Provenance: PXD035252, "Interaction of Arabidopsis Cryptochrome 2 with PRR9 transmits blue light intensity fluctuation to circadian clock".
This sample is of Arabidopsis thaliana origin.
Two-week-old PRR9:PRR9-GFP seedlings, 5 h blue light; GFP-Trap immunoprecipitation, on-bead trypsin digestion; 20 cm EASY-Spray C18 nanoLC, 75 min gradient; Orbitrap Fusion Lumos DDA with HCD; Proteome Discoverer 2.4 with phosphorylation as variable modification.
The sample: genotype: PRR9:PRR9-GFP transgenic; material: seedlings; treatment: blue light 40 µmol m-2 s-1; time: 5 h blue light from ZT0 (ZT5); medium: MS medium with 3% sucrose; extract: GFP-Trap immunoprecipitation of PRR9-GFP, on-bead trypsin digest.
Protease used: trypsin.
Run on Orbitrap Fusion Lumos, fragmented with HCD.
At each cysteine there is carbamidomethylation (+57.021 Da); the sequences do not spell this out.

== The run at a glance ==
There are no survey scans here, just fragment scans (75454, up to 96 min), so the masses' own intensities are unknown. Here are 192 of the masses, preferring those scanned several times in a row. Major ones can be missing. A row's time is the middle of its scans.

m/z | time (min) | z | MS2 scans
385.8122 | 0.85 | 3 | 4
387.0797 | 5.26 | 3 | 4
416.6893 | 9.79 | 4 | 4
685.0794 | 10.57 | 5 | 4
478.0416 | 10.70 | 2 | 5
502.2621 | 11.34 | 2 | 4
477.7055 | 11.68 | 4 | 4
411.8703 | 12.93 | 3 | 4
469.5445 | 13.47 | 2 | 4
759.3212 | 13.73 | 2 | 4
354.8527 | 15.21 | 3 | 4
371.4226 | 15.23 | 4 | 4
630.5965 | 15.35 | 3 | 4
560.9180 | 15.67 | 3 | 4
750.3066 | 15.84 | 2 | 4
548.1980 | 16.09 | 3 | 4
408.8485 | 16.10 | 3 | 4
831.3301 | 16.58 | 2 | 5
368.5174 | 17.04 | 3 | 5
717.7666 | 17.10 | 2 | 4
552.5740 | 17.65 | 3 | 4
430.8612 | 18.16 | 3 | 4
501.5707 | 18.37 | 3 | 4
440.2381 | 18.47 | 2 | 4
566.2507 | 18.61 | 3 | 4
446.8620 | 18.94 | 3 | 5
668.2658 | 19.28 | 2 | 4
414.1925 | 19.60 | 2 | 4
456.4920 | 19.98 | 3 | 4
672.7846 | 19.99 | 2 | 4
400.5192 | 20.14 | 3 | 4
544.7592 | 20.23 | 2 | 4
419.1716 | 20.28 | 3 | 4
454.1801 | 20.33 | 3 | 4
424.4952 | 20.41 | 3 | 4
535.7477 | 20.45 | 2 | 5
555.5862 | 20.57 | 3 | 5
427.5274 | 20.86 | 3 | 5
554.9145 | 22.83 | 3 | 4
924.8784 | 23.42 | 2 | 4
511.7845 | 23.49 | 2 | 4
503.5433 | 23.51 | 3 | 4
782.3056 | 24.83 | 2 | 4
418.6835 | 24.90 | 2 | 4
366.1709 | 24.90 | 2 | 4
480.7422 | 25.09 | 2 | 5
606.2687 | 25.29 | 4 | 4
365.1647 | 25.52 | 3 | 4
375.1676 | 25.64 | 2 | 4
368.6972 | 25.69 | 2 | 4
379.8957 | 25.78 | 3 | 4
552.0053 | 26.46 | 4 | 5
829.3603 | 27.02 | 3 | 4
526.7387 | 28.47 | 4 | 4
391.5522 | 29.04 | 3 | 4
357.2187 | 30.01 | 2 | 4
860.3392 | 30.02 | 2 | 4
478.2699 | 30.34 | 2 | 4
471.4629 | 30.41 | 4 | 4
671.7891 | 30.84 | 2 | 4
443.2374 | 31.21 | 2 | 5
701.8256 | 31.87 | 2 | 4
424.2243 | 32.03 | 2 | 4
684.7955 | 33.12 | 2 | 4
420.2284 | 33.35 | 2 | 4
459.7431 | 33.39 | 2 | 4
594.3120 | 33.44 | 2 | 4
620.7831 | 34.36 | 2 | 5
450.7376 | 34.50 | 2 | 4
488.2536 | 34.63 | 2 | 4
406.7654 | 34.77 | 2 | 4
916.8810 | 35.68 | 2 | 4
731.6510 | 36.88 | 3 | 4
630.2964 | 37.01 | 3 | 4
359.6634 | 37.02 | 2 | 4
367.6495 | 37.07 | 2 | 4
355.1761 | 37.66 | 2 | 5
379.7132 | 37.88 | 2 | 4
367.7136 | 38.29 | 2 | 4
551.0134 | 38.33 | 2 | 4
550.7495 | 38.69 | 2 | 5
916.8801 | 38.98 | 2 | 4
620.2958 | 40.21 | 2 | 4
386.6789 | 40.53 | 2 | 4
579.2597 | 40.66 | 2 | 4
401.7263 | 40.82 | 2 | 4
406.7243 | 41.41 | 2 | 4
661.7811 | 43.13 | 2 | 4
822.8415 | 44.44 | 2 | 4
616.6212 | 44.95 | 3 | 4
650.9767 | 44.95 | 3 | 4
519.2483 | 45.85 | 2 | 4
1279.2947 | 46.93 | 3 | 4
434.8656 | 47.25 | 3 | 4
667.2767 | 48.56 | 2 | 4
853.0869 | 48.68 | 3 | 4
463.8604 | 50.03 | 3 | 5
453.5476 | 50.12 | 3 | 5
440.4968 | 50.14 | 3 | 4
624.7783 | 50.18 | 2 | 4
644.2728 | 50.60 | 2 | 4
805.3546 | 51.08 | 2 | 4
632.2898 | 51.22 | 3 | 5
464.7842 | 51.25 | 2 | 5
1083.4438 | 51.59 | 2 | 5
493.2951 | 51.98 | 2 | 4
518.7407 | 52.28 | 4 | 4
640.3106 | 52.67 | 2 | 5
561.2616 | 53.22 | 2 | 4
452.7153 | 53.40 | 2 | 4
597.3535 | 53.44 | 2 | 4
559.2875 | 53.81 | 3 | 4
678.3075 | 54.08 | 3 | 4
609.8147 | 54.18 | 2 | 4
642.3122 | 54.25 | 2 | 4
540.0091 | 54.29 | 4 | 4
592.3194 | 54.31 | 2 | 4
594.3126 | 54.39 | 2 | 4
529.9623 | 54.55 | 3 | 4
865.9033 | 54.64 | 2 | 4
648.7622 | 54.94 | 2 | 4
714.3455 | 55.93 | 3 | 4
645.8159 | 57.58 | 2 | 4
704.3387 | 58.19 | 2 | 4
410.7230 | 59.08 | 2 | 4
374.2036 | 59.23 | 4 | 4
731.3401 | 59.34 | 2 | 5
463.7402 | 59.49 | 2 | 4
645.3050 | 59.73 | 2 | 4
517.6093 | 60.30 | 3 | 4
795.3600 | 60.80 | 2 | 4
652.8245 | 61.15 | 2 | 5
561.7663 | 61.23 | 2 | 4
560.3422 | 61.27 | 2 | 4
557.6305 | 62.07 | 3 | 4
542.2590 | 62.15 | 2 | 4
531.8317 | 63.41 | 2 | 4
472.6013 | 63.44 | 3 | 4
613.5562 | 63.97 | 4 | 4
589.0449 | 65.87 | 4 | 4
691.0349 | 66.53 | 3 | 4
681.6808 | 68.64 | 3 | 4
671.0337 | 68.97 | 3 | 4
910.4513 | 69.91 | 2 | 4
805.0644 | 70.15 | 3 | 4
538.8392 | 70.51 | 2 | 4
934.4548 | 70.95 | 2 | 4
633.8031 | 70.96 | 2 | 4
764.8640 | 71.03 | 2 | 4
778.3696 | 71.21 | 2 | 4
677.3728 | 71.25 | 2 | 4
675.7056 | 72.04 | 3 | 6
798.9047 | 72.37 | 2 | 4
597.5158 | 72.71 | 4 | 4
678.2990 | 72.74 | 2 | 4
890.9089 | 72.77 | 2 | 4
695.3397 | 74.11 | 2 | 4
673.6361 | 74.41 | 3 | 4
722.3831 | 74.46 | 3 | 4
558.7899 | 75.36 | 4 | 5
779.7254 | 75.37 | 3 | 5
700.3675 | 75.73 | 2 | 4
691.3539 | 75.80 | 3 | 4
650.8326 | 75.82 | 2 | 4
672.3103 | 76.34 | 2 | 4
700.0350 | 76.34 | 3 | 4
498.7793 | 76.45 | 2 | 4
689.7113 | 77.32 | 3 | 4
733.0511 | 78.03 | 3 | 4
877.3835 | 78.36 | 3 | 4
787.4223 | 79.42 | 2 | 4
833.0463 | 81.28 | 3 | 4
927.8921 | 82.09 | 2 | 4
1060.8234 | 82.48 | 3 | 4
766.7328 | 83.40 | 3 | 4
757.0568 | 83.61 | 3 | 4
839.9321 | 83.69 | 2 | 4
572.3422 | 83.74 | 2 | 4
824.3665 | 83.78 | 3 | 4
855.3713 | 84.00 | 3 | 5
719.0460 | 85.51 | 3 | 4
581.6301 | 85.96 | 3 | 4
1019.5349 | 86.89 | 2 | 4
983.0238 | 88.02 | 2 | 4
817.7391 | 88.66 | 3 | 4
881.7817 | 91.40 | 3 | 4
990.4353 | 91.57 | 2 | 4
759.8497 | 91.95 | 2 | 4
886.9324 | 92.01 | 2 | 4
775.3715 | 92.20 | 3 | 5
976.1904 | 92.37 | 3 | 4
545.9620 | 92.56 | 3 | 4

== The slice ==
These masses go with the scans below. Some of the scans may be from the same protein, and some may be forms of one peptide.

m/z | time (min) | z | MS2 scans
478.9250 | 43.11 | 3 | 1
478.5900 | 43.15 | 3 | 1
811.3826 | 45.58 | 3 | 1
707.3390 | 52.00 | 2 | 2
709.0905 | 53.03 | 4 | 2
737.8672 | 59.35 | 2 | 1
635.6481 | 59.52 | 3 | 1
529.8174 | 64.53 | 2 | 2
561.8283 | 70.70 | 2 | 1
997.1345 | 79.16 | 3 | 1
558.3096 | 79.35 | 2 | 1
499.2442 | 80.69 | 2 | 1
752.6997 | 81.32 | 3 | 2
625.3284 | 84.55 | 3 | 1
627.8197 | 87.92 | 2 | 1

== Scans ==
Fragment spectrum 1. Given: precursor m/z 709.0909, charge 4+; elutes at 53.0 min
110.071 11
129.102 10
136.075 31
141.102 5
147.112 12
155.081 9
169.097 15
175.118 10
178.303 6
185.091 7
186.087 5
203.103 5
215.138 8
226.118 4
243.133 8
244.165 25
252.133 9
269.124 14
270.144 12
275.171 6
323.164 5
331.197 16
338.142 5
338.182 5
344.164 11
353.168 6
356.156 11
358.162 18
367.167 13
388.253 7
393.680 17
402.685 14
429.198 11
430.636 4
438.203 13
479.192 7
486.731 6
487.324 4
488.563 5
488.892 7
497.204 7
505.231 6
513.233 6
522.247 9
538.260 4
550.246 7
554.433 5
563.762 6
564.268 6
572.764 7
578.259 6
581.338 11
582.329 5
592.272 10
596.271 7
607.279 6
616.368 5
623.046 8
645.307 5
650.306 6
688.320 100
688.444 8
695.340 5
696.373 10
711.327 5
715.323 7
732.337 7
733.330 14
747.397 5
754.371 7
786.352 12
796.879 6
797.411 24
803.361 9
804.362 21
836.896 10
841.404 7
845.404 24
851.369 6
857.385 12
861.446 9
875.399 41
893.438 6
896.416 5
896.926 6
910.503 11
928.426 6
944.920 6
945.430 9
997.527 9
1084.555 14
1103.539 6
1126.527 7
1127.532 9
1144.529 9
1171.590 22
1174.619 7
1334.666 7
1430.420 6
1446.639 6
Best hit: ETHEVHAAPATPGNSYSSSITDHLSPK
Certainty: 99%
Source protein: Calmodulin-binding transcription activator 5 (CAMTA5, O23463)
Peak assignments:
imm(H) 110.07
y1-H2O 129.10
imm(Y) 136.08
internal AP-CO 141.10
y1 147.11
internal PG 155.08
internal AP 169.10
internal SP 185.09
a2 203.10
internal IT 215.14
y2 244.17
internal PAT-H2O 252.13
internal PGN 269.12
internal PAT 270.14
y3 331.20
internal HLS 338.18
internal PGNS 356.16
b6-H2O++ 358.16
b6++ 367.17
b7-H2O++ 393.68
b7++ 402.69
b8-H2O++ 429.20
b8++ 438.20
b4-H2O 479.19
b9++ 486.73
b4 497.20
b10-H2O++ 513.23
b10++ 522.25
internal PATPGN 538.26
b11-H2O++ 563.76
b11-H2O++ 13C 564.27
b11++ 572.76
b5-H2O 578.26
y5 581.34
b5 596.27
y6 696.37
b6-H2O 715.32
b6 733.33
b7-H2O 786.35
y15++ 796.88
y7 797.41
b7 804.36
y16-NH3++ 836.90
y16++ 845.40
b8-H2O 857.39
b8 875.40
b26+++ 896.42
y8 910.50
y9 997.53
y10 1084.56
b11-H2O 1126.53
b11-H2O 13C 1127.53
b11 1144.53
y11 1171.59
y12 1334.67

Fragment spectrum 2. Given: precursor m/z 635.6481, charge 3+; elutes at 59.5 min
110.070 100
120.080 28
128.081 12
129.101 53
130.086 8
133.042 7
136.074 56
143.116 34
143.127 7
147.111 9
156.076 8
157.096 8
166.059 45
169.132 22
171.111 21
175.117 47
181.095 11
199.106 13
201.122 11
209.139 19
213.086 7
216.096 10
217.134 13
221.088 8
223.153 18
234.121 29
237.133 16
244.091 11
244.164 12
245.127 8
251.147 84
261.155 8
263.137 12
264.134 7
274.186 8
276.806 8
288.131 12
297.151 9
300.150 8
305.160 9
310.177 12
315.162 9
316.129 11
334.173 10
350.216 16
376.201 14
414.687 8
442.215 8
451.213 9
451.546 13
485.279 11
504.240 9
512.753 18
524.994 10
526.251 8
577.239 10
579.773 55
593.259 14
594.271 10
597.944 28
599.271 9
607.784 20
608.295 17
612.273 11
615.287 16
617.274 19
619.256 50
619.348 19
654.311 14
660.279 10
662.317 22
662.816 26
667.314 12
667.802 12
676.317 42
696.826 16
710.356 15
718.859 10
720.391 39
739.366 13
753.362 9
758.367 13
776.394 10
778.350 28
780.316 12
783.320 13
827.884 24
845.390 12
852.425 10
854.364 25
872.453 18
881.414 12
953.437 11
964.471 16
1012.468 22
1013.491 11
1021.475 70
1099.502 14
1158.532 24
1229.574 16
Best hit: IHVYYAHGEDTPTFVR
Certainty: 99%
Source protein: Calmodulin-binding transcription activator 5 (CAMTA5, O23463)
Peak assignments:
imm(H) 110.07
imm(F) 120.08
imm(Y) 136.07
y1 175.12
a2 223.15
b2 251.15
y2 274.19
internal TPT 300.15
y5++ 310.18
b3 350.22
y10++ 579.77
b10++ 593.26
y15+++ 597.94
y11++ 615.29
y5 619.35
y12++ 696.83
y6 720.39
y13++ 778.35
y14++ 827.88
y8 964.47
y9 1021.48
y10 1158.53
y11 1229.57

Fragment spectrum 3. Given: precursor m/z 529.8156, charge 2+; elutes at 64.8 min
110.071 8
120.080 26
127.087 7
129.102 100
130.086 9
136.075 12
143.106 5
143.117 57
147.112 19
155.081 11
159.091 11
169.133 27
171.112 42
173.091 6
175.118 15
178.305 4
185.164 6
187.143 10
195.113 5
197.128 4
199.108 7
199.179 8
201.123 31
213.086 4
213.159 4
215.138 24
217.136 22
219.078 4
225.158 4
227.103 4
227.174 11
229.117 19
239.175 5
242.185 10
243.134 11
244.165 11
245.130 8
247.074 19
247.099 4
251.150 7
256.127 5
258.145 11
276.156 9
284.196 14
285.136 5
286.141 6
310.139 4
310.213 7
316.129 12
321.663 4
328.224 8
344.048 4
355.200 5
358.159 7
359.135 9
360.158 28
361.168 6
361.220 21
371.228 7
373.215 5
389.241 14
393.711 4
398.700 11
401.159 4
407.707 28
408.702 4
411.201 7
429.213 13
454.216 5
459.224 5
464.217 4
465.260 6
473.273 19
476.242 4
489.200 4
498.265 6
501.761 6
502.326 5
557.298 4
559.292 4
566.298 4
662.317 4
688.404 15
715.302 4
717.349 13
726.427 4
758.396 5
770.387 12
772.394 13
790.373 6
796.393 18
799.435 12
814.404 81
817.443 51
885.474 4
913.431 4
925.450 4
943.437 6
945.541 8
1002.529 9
Best hit: LKEWLLEK
Certainty: 99%
Source protein: Calmodulin-binding transcription activator 5 (CAMTA5, O23463)
Peak assignments:
y1-H2O 129.10
y1-NH3 130.09
y1 147.11
imm(W) 159.09
b2-NH3 225.16
b2 242.19
y2-H2O 258.15
y2 276.16
b3 371.23
y3 389.24
y7++ 473.27
y4 502.33
b4 557.30
y5 688.40
y6-H2O 799.44
y6 817.44
y7 945.54

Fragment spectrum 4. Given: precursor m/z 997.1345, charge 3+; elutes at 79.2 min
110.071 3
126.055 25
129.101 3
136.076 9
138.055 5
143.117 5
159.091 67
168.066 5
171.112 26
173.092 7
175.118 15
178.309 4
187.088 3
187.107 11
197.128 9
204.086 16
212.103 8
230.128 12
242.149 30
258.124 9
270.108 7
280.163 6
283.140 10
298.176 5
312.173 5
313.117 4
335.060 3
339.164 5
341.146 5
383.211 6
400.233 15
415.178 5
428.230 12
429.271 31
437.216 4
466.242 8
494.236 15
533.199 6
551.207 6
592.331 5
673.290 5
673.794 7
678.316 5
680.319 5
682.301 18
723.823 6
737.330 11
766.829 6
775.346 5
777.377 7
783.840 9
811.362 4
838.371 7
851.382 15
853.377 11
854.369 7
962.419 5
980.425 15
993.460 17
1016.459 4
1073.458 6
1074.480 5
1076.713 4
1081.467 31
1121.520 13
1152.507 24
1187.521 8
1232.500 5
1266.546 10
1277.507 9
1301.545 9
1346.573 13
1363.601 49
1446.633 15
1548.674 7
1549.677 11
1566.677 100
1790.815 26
Best hit: RDFSATVTDQPGDALLNNGYGSQDSFGR picked at isotope +1
Certainty: 90%
Source protein: Calmodulin-binding transcription activator 5 (CAMTA5, O23463)
Peak assignments:
imm(Y) 136.08
y1 175.12
y4 466.24
b6 678.32
b7 777.38
y8 853.38
b9 993.46
y9 1016.46
y10 1073.46
b10 1121.52
y11 1187.52
y12 1301.55

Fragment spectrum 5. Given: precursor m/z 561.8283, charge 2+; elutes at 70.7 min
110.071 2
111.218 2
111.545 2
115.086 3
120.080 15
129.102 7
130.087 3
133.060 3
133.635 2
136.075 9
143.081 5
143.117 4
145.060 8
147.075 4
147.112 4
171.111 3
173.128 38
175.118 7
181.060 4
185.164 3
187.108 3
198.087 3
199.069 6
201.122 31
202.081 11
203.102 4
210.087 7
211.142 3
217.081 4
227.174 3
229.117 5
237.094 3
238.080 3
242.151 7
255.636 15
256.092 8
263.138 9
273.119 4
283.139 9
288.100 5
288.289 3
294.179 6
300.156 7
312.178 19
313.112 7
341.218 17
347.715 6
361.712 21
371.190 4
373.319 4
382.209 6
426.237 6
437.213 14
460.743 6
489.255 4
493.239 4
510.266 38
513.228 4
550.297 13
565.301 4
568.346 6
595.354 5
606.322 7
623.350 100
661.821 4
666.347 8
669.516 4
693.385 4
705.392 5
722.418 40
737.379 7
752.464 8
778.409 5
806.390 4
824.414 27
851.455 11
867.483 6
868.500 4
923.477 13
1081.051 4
Best hit: AALDAIINPPK
Certainty: 90%
Source protein: hypothetical protein (AXX17_At3g04040, A0A178V8E6)
Peak assignments:
a2 115.09
y1-H2O 129.10
y1-NH3 130.09
b2 143.08
y1 147.11
y3 341.22
b4 371.19
y5 568.35
y7 752.46
y8 867.48

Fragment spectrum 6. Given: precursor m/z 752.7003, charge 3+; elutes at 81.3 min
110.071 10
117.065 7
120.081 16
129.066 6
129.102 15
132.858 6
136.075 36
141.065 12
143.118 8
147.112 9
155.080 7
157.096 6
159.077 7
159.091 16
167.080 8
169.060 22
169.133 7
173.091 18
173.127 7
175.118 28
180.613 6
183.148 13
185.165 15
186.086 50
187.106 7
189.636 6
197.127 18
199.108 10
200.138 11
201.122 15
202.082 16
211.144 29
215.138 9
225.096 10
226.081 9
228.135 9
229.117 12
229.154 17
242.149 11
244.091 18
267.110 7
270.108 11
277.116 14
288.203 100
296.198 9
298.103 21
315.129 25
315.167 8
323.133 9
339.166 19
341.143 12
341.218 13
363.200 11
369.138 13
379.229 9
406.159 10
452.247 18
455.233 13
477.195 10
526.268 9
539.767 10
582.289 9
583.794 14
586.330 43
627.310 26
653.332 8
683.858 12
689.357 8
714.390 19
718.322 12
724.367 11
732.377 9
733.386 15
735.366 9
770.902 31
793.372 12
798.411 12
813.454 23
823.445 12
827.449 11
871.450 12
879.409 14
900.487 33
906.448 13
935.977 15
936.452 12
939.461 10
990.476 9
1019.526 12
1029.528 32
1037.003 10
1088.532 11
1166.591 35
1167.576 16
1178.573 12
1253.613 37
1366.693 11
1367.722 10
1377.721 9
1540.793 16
Best hit: ANEAEFEVISHEGNNIVDIR
Certainty: 99%
Source protein: hypothetical protein (AXX17_At3g04040, A0A178V8E6)
Peak assignments:
imm(H) 110.07
imm(F) 120.08
b2-NH3 169.06
y1 175.12
b2 186.09
y2 288.20
b3-NH3 298.10
b3 315.13
b4-NH3 369.14
internal EFE 406.16
internal EAEF 477.20
y10++ 583.79
y11++ 627.31
y12++ 683.86
y13++ 733.39
y15++ 871.45
y8 900.49
y16++ 935.98
y9 1029.53
y10 1166.59
y11 1253.61
y12 1366.69

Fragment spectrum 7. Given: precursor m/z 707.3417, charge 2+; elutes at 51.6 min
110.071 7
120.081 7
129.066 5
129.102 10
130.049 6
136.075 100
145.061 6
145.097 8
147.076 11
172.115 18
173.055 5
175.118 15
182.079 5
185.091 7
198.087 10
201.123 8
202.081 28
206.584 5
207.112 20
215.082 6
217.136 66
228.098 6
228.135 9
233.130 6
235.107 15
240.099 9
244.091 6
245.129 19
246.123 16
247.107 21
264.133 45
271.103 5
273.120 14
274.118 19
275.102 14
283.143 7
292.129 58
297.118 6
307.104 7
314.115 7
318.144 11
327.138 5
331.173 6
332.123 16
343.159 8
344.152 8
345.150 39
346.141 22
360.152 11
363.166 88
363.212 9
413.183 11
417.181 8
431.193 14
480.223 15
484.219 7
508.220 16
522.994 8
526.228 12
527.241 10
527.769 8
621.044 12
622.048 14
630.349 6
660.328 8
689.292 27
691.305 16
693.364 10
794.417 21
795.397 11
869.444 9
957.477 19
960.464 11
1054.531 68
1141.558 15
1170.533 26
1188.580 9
Best hit: SGGASPYTYQNLR
Certainty: 99%
Source protein: OVARIAN TUMOR DOMAIN-containing deubiquitinating enzyme 5 (OTU5, Q9LYC7)
Peak assignments:
imm(Y) 136.08
b2 145.06
y1 175.12
b3 202.08
b4 273.12
b5 360.15
y8++ 527.77
y5 693.36
y6 794.42
y7 957.48
y8 1054.53
y9 1141.56

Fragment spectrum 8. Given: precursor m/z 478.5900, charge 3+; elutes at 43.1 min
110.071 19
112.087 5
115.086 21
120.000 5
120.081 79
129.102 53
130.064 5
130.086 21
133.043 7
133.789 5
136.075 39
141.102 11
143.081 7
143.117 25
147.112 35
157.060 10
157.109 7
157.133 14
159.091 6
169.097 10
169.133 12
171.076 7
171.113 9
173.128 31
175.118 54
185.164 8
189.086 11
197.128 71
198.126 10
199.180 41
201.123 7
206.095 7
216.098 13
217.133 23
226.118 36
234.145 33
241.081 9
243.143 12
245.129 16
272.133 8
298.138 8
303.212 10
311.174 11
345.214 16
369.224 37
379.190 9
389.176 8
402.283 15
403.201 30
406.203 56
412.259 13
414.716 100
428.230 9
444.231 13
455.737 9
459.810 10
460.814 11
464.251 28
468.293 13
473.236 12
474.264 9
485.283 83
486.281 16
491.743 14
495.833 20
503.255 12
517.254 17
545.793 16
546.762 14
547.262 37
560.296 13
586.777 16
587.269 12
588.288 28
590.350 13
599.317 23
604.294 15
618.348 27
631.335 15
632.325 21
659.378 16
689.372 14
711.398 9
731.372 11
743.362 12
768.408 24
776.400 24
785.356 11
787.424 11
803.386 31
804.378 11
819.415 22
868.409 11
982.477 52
Best hit: LLPQYCEQVKR
Certainty: 99%
Source protein: hypothetical protein (AXX17_At3g04040, A0A178V8E6)
Peak assignments:
imm(R-NH3) 112.09
imm(C(cam)) 133.04
imm(Y) 136.08
y1-H2O 157.11
y1 175.12
a2 199.18
y2 303.21
y3 402.28
y9+++ 403.20
y7++ 491.74
y8-H2O++ 546.76
y8-NH3++ 547.26
y9++ 604.29
y5 659.38
y6 819.42
y7 982.48

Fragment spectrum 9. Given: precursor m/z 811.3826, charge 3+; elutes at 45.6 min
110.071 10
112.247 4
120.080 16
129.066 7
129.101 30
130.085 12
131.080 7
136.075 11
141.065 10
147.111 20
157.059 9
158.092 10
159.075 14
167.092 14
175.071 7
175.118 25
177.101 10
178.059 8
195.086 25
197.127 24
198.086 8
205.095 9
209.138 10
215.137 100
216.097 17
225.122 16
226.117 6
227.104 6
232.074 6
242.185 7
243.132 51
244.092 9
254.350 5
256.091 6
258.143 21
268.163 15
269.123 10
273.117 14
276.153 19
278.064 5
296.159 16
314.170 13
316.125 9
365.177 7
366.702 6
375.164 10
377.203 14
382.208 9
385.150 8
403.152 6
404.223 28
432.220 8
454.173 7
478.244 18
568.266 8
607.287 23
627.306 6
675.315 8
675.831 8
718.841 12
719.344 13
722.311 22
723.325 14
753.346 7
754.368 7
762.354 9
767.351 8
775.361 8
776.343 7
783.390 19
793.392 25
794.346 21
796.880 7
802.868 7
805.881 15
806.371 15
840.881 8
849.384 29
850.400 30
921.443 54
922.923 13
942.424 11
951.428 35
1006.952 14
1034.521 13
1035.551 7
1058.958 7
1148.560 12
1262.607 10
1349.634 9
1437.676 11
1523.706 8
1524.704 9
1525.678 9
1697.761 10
Best hit: ELASQGFSSSSSNNIAKDETTEK picked at isotope +2
Certainty: 99%
Source protein: OVARIAN TUMOR DOMAIN-containing deubiquitinating enzyme 5 (OTU5, Q9LYC7)
Peak assignments:
imm(F) 120.08
y1-H2O 129.10
y1-NH3 130.09
internal AS-CO 131.08
internal AS-H2O 141.07
y1 147.11
internal SS-H2O 157.06
internal AS 159.08
internal SS 175.07
internal GF-CO 177.10
internal SQ-H2O 198.09
internal GF 205.10
a2 215.14
internal SQ 216.10
b2-H2O 225.12
b2 243.13
y2-H2O 258.14
internal SQG 273.12
y2 276.15
b3-H2O 296.16
b3 314.17
y3 377.20
internal SSNN 403.15
y4 478.24
b6-H2O 568.27
y5 607.29
y12++ 675.32
y13++ 718.84
y13++ 13C 719.34
y6 722.31
y14-H2O++ 753.35
y14++ 762.35
y15++ 805.88
y16-NH3++ 840.88
y16++ 849.38
y7 850.40
y8 921.44
y17++ 922.92
y18-H2O++ 942.42
y18++ 951.43
y19-NH3++ 1006.95
y9 1034.52
y20++ 1058.96
y10 1148.56
y11 1262.61
y12 1349.63
y14 1523.71
y14 13C 1524.70
y16 1697.76

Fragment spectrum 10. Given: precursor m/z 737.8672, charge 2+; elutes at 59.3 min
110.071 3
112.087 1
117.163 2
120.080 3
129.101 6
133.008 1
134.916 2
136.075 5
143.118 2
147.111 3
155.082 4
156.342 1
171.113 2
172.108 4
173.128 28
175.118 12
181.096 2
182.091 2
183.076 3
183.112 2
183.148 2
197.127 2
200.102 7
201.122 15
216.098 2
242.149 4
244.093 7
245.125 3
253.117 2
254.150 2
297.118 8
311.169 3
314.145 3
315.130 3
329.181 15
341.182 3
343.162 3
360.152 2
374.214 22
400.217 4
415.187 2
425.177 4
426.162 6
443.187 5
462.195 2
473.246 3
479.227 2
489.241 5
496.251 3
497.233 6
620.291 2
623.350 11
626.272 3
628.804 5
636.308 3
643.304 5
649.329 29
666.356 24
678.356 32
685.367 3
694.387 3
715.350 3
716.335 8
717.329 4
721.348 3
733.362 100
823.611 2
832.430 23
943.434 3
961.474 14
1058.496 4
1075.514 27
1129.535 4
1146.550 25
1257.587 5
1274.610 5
Best hit: SIQANEVPFDQAR
Certainty: 99%
Source protein: Calmodulin-binding transcription activator 5 (CAMTA5, O23463)
Peak assignments:
imm(R-NH3) 112.09
imm(F) 120.08
internal QA-CO 172.11
a2 173.13
y1 175.12
b2-H2O 183.11
internal VP 197.13
internal QA 200.10
b2 201.12
internal NE-CO 216.10
internal IQ 242.15
internal NE 244.09
internal ANE-H2O 297.12
b3-H2O 311.17
internal QAN 314.15
internal ANE 315.13
b3 329.18
internal NEV 343.16
internal PFD 360.15
y3 374.21
b4 400.22
internal QANE 443.19
internal FDQA 462.20
y4 489.24
b5-H2O 496.25
b5-NH3 497.23
b6-NH3 626.27
y11-H2O++ 628.80
y5 636.31
b6 643.30
y6-H2O 715.35
y6-NH3 716.34
y6 733.36
y7 832.43
y8 961.47
y9-NH3 1058.50
y9 1075.51
y10-NH3 1129.54
y10 1146.55
y11-NH3 1257.59
y11 1274.61

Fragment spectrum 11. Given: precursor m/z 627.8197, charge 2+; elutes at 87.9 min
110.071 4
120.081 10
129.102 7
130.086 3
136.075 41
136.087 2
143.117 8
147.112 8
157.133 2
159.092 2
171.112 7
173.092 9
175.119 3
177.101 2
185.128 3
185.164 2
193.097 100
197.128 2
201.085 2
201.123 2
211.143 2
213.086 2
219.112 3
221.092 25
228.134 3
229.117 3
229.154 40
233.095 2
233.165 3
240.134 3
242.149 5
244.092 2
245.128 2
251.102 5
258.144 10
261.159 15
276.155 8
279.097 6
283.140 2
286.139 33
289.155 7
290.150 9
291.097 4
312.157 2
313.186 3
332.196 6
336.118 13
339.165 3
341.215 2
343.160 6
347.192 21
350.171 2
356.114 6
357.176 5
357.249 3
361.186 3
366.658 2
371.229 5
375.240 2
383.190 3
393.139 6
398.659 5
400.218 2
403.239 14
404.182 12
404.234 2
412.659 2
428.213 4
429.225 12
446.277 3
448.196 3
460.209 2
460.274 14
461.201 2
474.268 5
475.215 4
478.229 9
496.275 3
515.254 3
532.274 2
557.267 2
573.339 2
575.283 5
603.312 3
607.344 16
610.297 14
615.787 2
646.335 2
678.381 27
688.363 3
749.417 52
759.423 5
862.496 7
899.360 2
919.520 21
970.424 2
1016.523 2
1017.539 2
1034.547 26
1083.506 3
Best hit: GYDGLAAFLAEK
Certainty: 99%
Source protein: Calmodulin-binding transcription activator 5 (CAMTA5, O23463)
Peak assignments:
imm(F) 120.08
y1-H2O 129.10
y1-NH3 130.09
imm(Y) 136.08
internal GL-CO 143.12
y1 147.11
internal LA-CO 157.13
internal GL 171.11
internal AE-CO 173.09
internal LA 185.13
a2 193.10
internal AE 201.09
internal AF 219.11
b2 221.09
internal FL-CO 233.17
internal GLA 242.15
internal YD-CO 251.10
y2-H2O 258.14
internal FL 261.16
y2 276.16
internal YD 279.10
internal DGL 286.14
internal AAF 290.15
internal GLAA 313.19
internal AFL 332.20
b3 336.12
y3 347.19
internal DGLA 357.18
b4 393.14
y4 460.27
y5 607.34
y6 678.38
y7 749.42
y8 862.50
y9 919.52
y10 1034.55

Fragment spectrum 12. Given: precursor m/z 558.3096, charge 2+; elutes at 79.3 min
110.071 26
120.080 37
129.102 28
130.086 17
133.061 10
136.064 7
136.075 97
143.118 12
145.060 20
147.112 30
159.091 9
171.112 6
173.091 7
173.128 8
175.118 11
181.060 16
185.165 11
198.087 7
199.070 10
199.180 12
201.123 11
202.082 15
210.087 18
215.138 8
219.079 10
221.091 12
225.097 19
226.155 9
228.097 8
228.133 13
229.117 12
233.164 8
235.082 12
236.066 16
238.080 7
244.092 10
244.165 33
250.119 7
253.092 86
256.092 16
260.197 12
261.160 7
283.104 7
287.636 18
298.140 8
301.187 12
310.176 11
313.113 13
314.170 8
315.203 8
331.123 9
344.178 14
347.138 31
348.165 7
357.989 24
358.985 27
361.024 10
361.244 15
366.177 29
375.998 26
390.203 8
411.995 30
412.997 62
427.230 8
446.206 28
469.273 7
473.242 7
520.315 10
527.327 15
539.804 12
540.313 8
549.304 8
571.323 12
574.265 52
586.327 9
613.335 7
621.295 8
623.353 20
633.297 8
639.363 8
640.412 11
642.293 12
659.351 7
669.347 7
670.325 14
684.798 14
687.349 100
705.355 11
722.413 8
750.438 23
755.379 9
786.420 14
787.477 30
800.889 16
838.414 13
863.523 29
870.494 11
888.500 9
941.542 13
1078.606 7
Best hit: DHLFELTLK
Certainty: 99%
Source protein: Calmodulin-binding transcription activator 5 (CAMTA5, O23463)
Peak assignments:
imm(H) 110.07
imm(F) 120.08
y1-H2O 129.10
y1-NH3 130.09
y1 147.11
a2 225.10
b2-H2O 235.08
b2 253.09
y2 260.20
internal ELT 344.18
b3-H2O 348.17
y3 361.24
b3 366.18
internal LFE 390.20
precursor-H2O++ 549.30
b5 642.29
y6 750.44
b7-H2O 838.41
y7 863.52

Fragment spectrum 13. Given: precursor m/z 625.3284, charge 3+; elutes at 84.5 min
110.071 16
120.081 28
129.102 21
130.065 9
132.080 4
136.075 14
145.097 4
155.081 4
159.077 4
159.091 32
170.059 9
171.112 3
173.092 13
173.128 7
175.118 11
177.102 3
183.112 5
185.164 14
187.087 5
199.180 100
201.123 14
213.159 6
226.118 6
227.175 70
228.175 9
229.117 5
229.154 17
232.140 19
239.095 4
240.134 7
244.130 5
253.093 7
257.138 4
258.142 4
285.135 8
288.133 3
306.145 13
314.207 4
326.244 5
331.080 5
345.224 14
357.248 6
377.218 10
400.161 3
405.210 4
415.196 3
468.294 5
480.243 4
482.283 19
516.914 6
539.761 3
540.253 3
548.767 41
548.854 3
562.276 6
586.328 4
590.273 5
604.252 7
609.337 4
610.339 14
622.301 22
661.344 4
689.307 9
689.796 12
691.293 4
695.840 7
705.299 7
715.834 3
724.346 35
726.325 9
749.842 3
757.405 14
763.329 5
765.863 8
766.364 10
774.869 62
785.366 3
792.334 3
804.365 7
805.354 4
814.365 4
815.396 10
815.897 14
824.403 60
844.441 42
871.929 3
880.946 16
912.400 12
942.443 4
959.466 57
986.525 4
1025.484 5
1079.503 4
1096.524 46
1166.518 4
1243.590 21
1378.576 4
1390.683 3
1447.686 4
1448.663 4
Best hit: ILVTGFFHDSFQHLGR
Certainty: 99%
Source protein: Calmodulin-binding transcription activator 5 (CAMTA5, O23463)
Peak assignments:
imm(H) 110.07
imm(F) 120.08
internal TG 159.08
internal LG 171.11
internal VT-CO 173.13
y1 175.12
internal VT-H2O 183.11
internal LV-CO 185.16
a2 199.18
internal VT 201.12
internal LV 213.16
b2 227.18
y2 232.14
internal HD 253.09
internal FH-CO 257.14
internal FH 285.14
internal TGF-H2O 288.13
internal TGF 306.15
internal LVT 314.21
b3 326.24
y3 345.22
internal FHD 400.16
internal VTGF 405.21
y8++ 480.24
y4 482.28
y13+++ 516.91
y9-H2O++ 539.76
y9-NH3++ 540.25
y9++ 548.77
y5 610.34
y10++ 622.30
y11++ 695.84
y12-NH3++ 715.83
y12++ 724.35
y6 757.41
y13-H2O++ 765.86
y13-NH3++ 766.36
y13++ 774.87
y14-H2O++ 815.40
y14-NH3++ 815.90
y14++ 824.40
y7 844.44
y15++ 880.95
y8-NH3 942.44
y8 959.47
y9-NH3 1079.50
y9 1096.52
y10 1243.59
y12 1447.69
Likely interfering peptide: GPALWDIYCR (2+), giving b2 155.08, b3 226.12, y5 726.33, y6 912.40, y7 1025.48

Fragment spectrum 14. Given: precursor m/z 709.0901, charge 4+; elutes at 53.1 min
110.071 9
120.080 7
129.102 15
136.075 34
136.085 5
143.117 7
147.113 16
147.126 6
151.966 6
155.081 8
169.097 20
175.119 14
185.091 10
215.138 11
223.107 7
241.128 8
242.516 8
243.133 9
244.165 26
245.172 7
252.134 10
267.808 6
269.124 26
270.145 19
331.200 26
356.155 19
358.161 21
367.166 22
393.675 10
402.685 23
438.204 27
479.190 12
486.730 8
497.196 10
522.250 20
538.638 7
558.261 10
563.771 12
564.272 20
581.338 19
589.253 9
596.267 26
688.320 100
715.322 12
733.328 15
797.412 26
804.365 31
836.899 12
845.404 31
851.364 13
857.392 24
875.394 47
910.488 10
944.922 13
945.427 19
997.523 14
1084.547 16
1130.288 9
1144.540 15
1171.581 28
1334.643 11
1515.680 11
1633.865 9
Same precursor as scan 1 and at about the same time. The peaks in common include scan 1's y5, y7, y8, y9, y10, y11, y12 and y16++.
Best hit: ETHEVHAAPATPGNSYSSSITDHLSPK
Certainty: 99%
Source protein: Calmodulin-binding transcription activator 5 (CAMTA5, O23463)
Peak assignments:
imm(H) 110.07
y1-H2O 129.10
imm(Y) 136.08
y1 147.11
internal PG 155.08
internal AP 169.10
internal SP 185.09
internal IT 215.14
y2 244.17
internal PAT-H2O 252.13
internal PGN 269.12
internal PAT 270.15
y3 331.20
internal PGNS 356.16
b6-H2O++ 358.16
b6++ 367.17
b7-H2O++ 393.68
b7++ 402.69
b8++ 438.20
b4-H2O 479.19
b9++ 486.73
b4 497.20
b10++ 522.25
b11-H2O++ 563.77
y5 581.34
b5 596.27
b6-H2O 715.32
b6 733.33
y7 797.41
b7 804.37
y16-NH3++ 836.90
y16++ 845.40
b8-H2O 857.39
b8 875.39
y8 910.49
y9 997.52
y10 1084.55
b11 1144.54
y11 1171.58
y12 1334.64

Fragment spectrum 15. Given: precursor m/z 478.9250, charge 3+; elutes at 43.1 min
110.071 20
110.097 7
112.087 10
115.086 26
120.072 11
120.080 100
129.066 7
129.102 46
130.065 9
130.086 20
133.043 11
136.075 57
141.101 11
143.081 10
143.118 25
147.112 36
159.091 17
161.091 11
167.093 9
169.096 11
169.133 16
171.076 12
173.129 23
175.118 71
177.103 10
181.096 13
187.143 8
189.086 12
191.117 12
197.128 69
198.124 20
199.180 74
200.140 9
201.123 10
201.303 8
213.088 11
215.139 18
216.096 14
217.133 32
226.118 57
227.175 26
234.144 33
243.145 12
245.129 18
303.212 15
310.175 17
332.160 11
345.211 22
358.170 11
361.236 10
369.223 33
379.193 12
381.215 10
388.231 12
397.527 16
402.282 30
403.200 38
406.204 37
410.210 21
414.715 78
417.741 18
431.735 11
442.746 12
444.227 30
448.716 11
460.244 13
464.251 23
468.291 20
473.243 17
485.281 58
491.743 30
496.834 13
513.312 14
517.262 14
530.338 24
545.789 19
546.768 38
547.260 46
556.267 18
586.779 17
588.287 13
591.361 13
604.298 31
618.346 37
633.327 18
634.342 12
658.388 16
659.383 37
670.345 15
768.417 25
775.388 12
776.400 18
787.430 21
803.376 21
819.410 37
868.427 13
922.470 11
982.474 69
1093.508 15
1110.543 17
Best hit: LLPQYCEQVKR picked at isotope +1
Certainty: 99%
Source protein: hypothetical protein (AXX17_At3g04040, A0A178V8E6)
Peak assignments:
imm(R-NH3) 112.09
imm(C(cam)) 133.04
imm(Y) 136.08
y1 175.12
a2 199.18
b2 227.18
y2 303.21
y3 402.28
y9+++ 403.20
y6++ 410.21
y7++ 491.74
y4-NH3 513.31
y4 530.34
y8-H2O++ 546.77
y8-NH3++ 547.26
y9++ 604.30
y5 659.38
b6 775.39
y6 819.41
y7 982.47
y8-NH3 1093.51
y8 1110.54

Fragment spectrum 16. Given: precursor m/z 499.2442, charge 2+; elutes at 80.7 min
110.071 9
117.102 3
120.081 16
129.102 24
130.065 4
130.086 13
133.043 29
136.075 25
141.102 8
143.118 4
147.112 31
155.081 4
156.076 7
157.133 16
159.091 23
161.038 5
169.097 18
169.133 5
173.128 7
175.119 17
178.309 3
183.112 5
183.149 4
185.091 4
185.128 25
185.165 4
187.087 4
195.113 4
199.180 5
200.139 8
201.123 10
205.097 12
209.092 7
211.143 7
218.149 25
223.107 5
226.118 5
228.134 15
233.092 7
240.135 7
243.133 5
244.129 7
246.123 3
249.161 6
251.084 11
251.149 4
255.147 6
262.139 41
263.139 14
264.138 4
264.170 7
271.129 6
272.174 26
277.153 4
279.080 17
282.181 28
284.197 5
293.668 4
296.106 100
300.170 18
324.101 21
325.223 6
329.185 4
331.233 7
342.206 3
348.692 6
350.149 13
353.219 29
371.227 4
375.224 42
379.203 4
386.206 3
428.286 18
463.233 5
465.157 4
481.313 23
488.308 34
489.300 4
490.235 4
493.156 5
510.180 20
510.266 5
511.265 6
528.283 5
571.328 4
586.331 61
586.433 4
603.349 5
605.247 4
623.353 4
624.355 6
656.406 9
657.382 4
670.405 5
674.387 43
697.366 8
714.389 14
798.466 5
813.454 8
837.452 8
Best hit: CYWLLDK
Certainty: 99%
Source protein: Calmodulin-binding transcription activator 5 (CAMTA5, O23463) (or a close relative)
Peak assignments:
y1-H2O 129.10
y1-NH3 130.09
a1 133.04
imm(Y) 136.08
y1 147.11
imm(W) 159.09
y2-H2O 244.13
y2 262.14
a2 296.11
b2 324.10
y5-NH3++ 329.19
y3 375.22
internal YWL 463.23
y4 488.31
precursor-H2O++ 490.24
b3 510.18
internal WLLD 528.28
y5 674.39
y6 837.45

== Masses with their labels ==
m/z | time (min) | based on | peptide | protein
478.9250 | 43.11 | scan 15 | LLPQYCEQVKR picked at isotope +1 | hypothetical protein (A0A178V8E6)
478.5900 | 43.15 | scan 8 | LLPQYCEQVKR | hypothetical protein (A0A178V8E6)
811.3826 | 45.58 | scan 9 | ELASQGFSSSSSNNIAKDETTEK picked at isotope +2 | OTU5
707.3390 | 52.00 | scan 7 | SGGASPYTYQNLR | OTU5
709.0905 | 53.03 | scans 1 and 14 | ETHEVHAAPATPGNSYSSSITDHLSPK | CAMTA5
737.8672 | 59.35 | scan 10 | SIQANEVPFDQAR | CAMTA5
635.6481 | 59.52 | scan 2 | IHVYYAHGEDTPTFVR | CAMTA5
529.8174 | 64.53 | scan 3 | LKEWLLEK | CAMTA5
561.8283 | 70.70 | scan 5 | AALDAIINPPK | hypothetical protein (A0A178V8E6)
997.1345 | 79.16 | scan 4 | RDFSATVTDQPGDALLNNGYGSQDSFGR picked at isotope +1 | CAMTA5
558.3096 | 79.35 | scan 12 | DHLFELTLK | CAMTA5
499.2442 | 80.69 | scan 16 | CYWLLDK | CAMTA5 (or a close relative)
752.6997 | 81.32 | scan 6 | ANEAEFEVISHEGNNIVDIR | hypothetical protein (A0A178V8E6)
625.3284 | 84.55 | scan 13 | ILVTGFFHDSFQHLGR | CAMTA5
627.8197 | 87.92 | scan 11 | GYDGLAAFLAEK | CAMTA5

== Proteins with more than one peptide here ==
- Scans 1, 2, 3, 4, 10, 11, 12, 13, 14 and 16: 9 peptides of Calmodulin-binding transcription activator 5 (CAMTA5, O23463). These scans cover residues 109-124, 126-132, 144-170, 300-327, 391-406, 534-555, 558-565 and 662-673 of its 923 residues. 1 of the peptides could also come from a close relative.
- Scans 5, 6, 8 and 15: 3 peptides of hypothetical protein (AXX17_At3g04040, A0A178V8E6). These scans cover residues 330-340, 614-633 and 706-716 of its 760 residues.
- Scans 7 and 9: 2 peptides of OVARIAN TUMOR DOMAIN-containing deubiquitinating enzyme 5 (OTU5, Q9LYC7). These scans cover residues 86-108 and 205-217 of its 332 residues.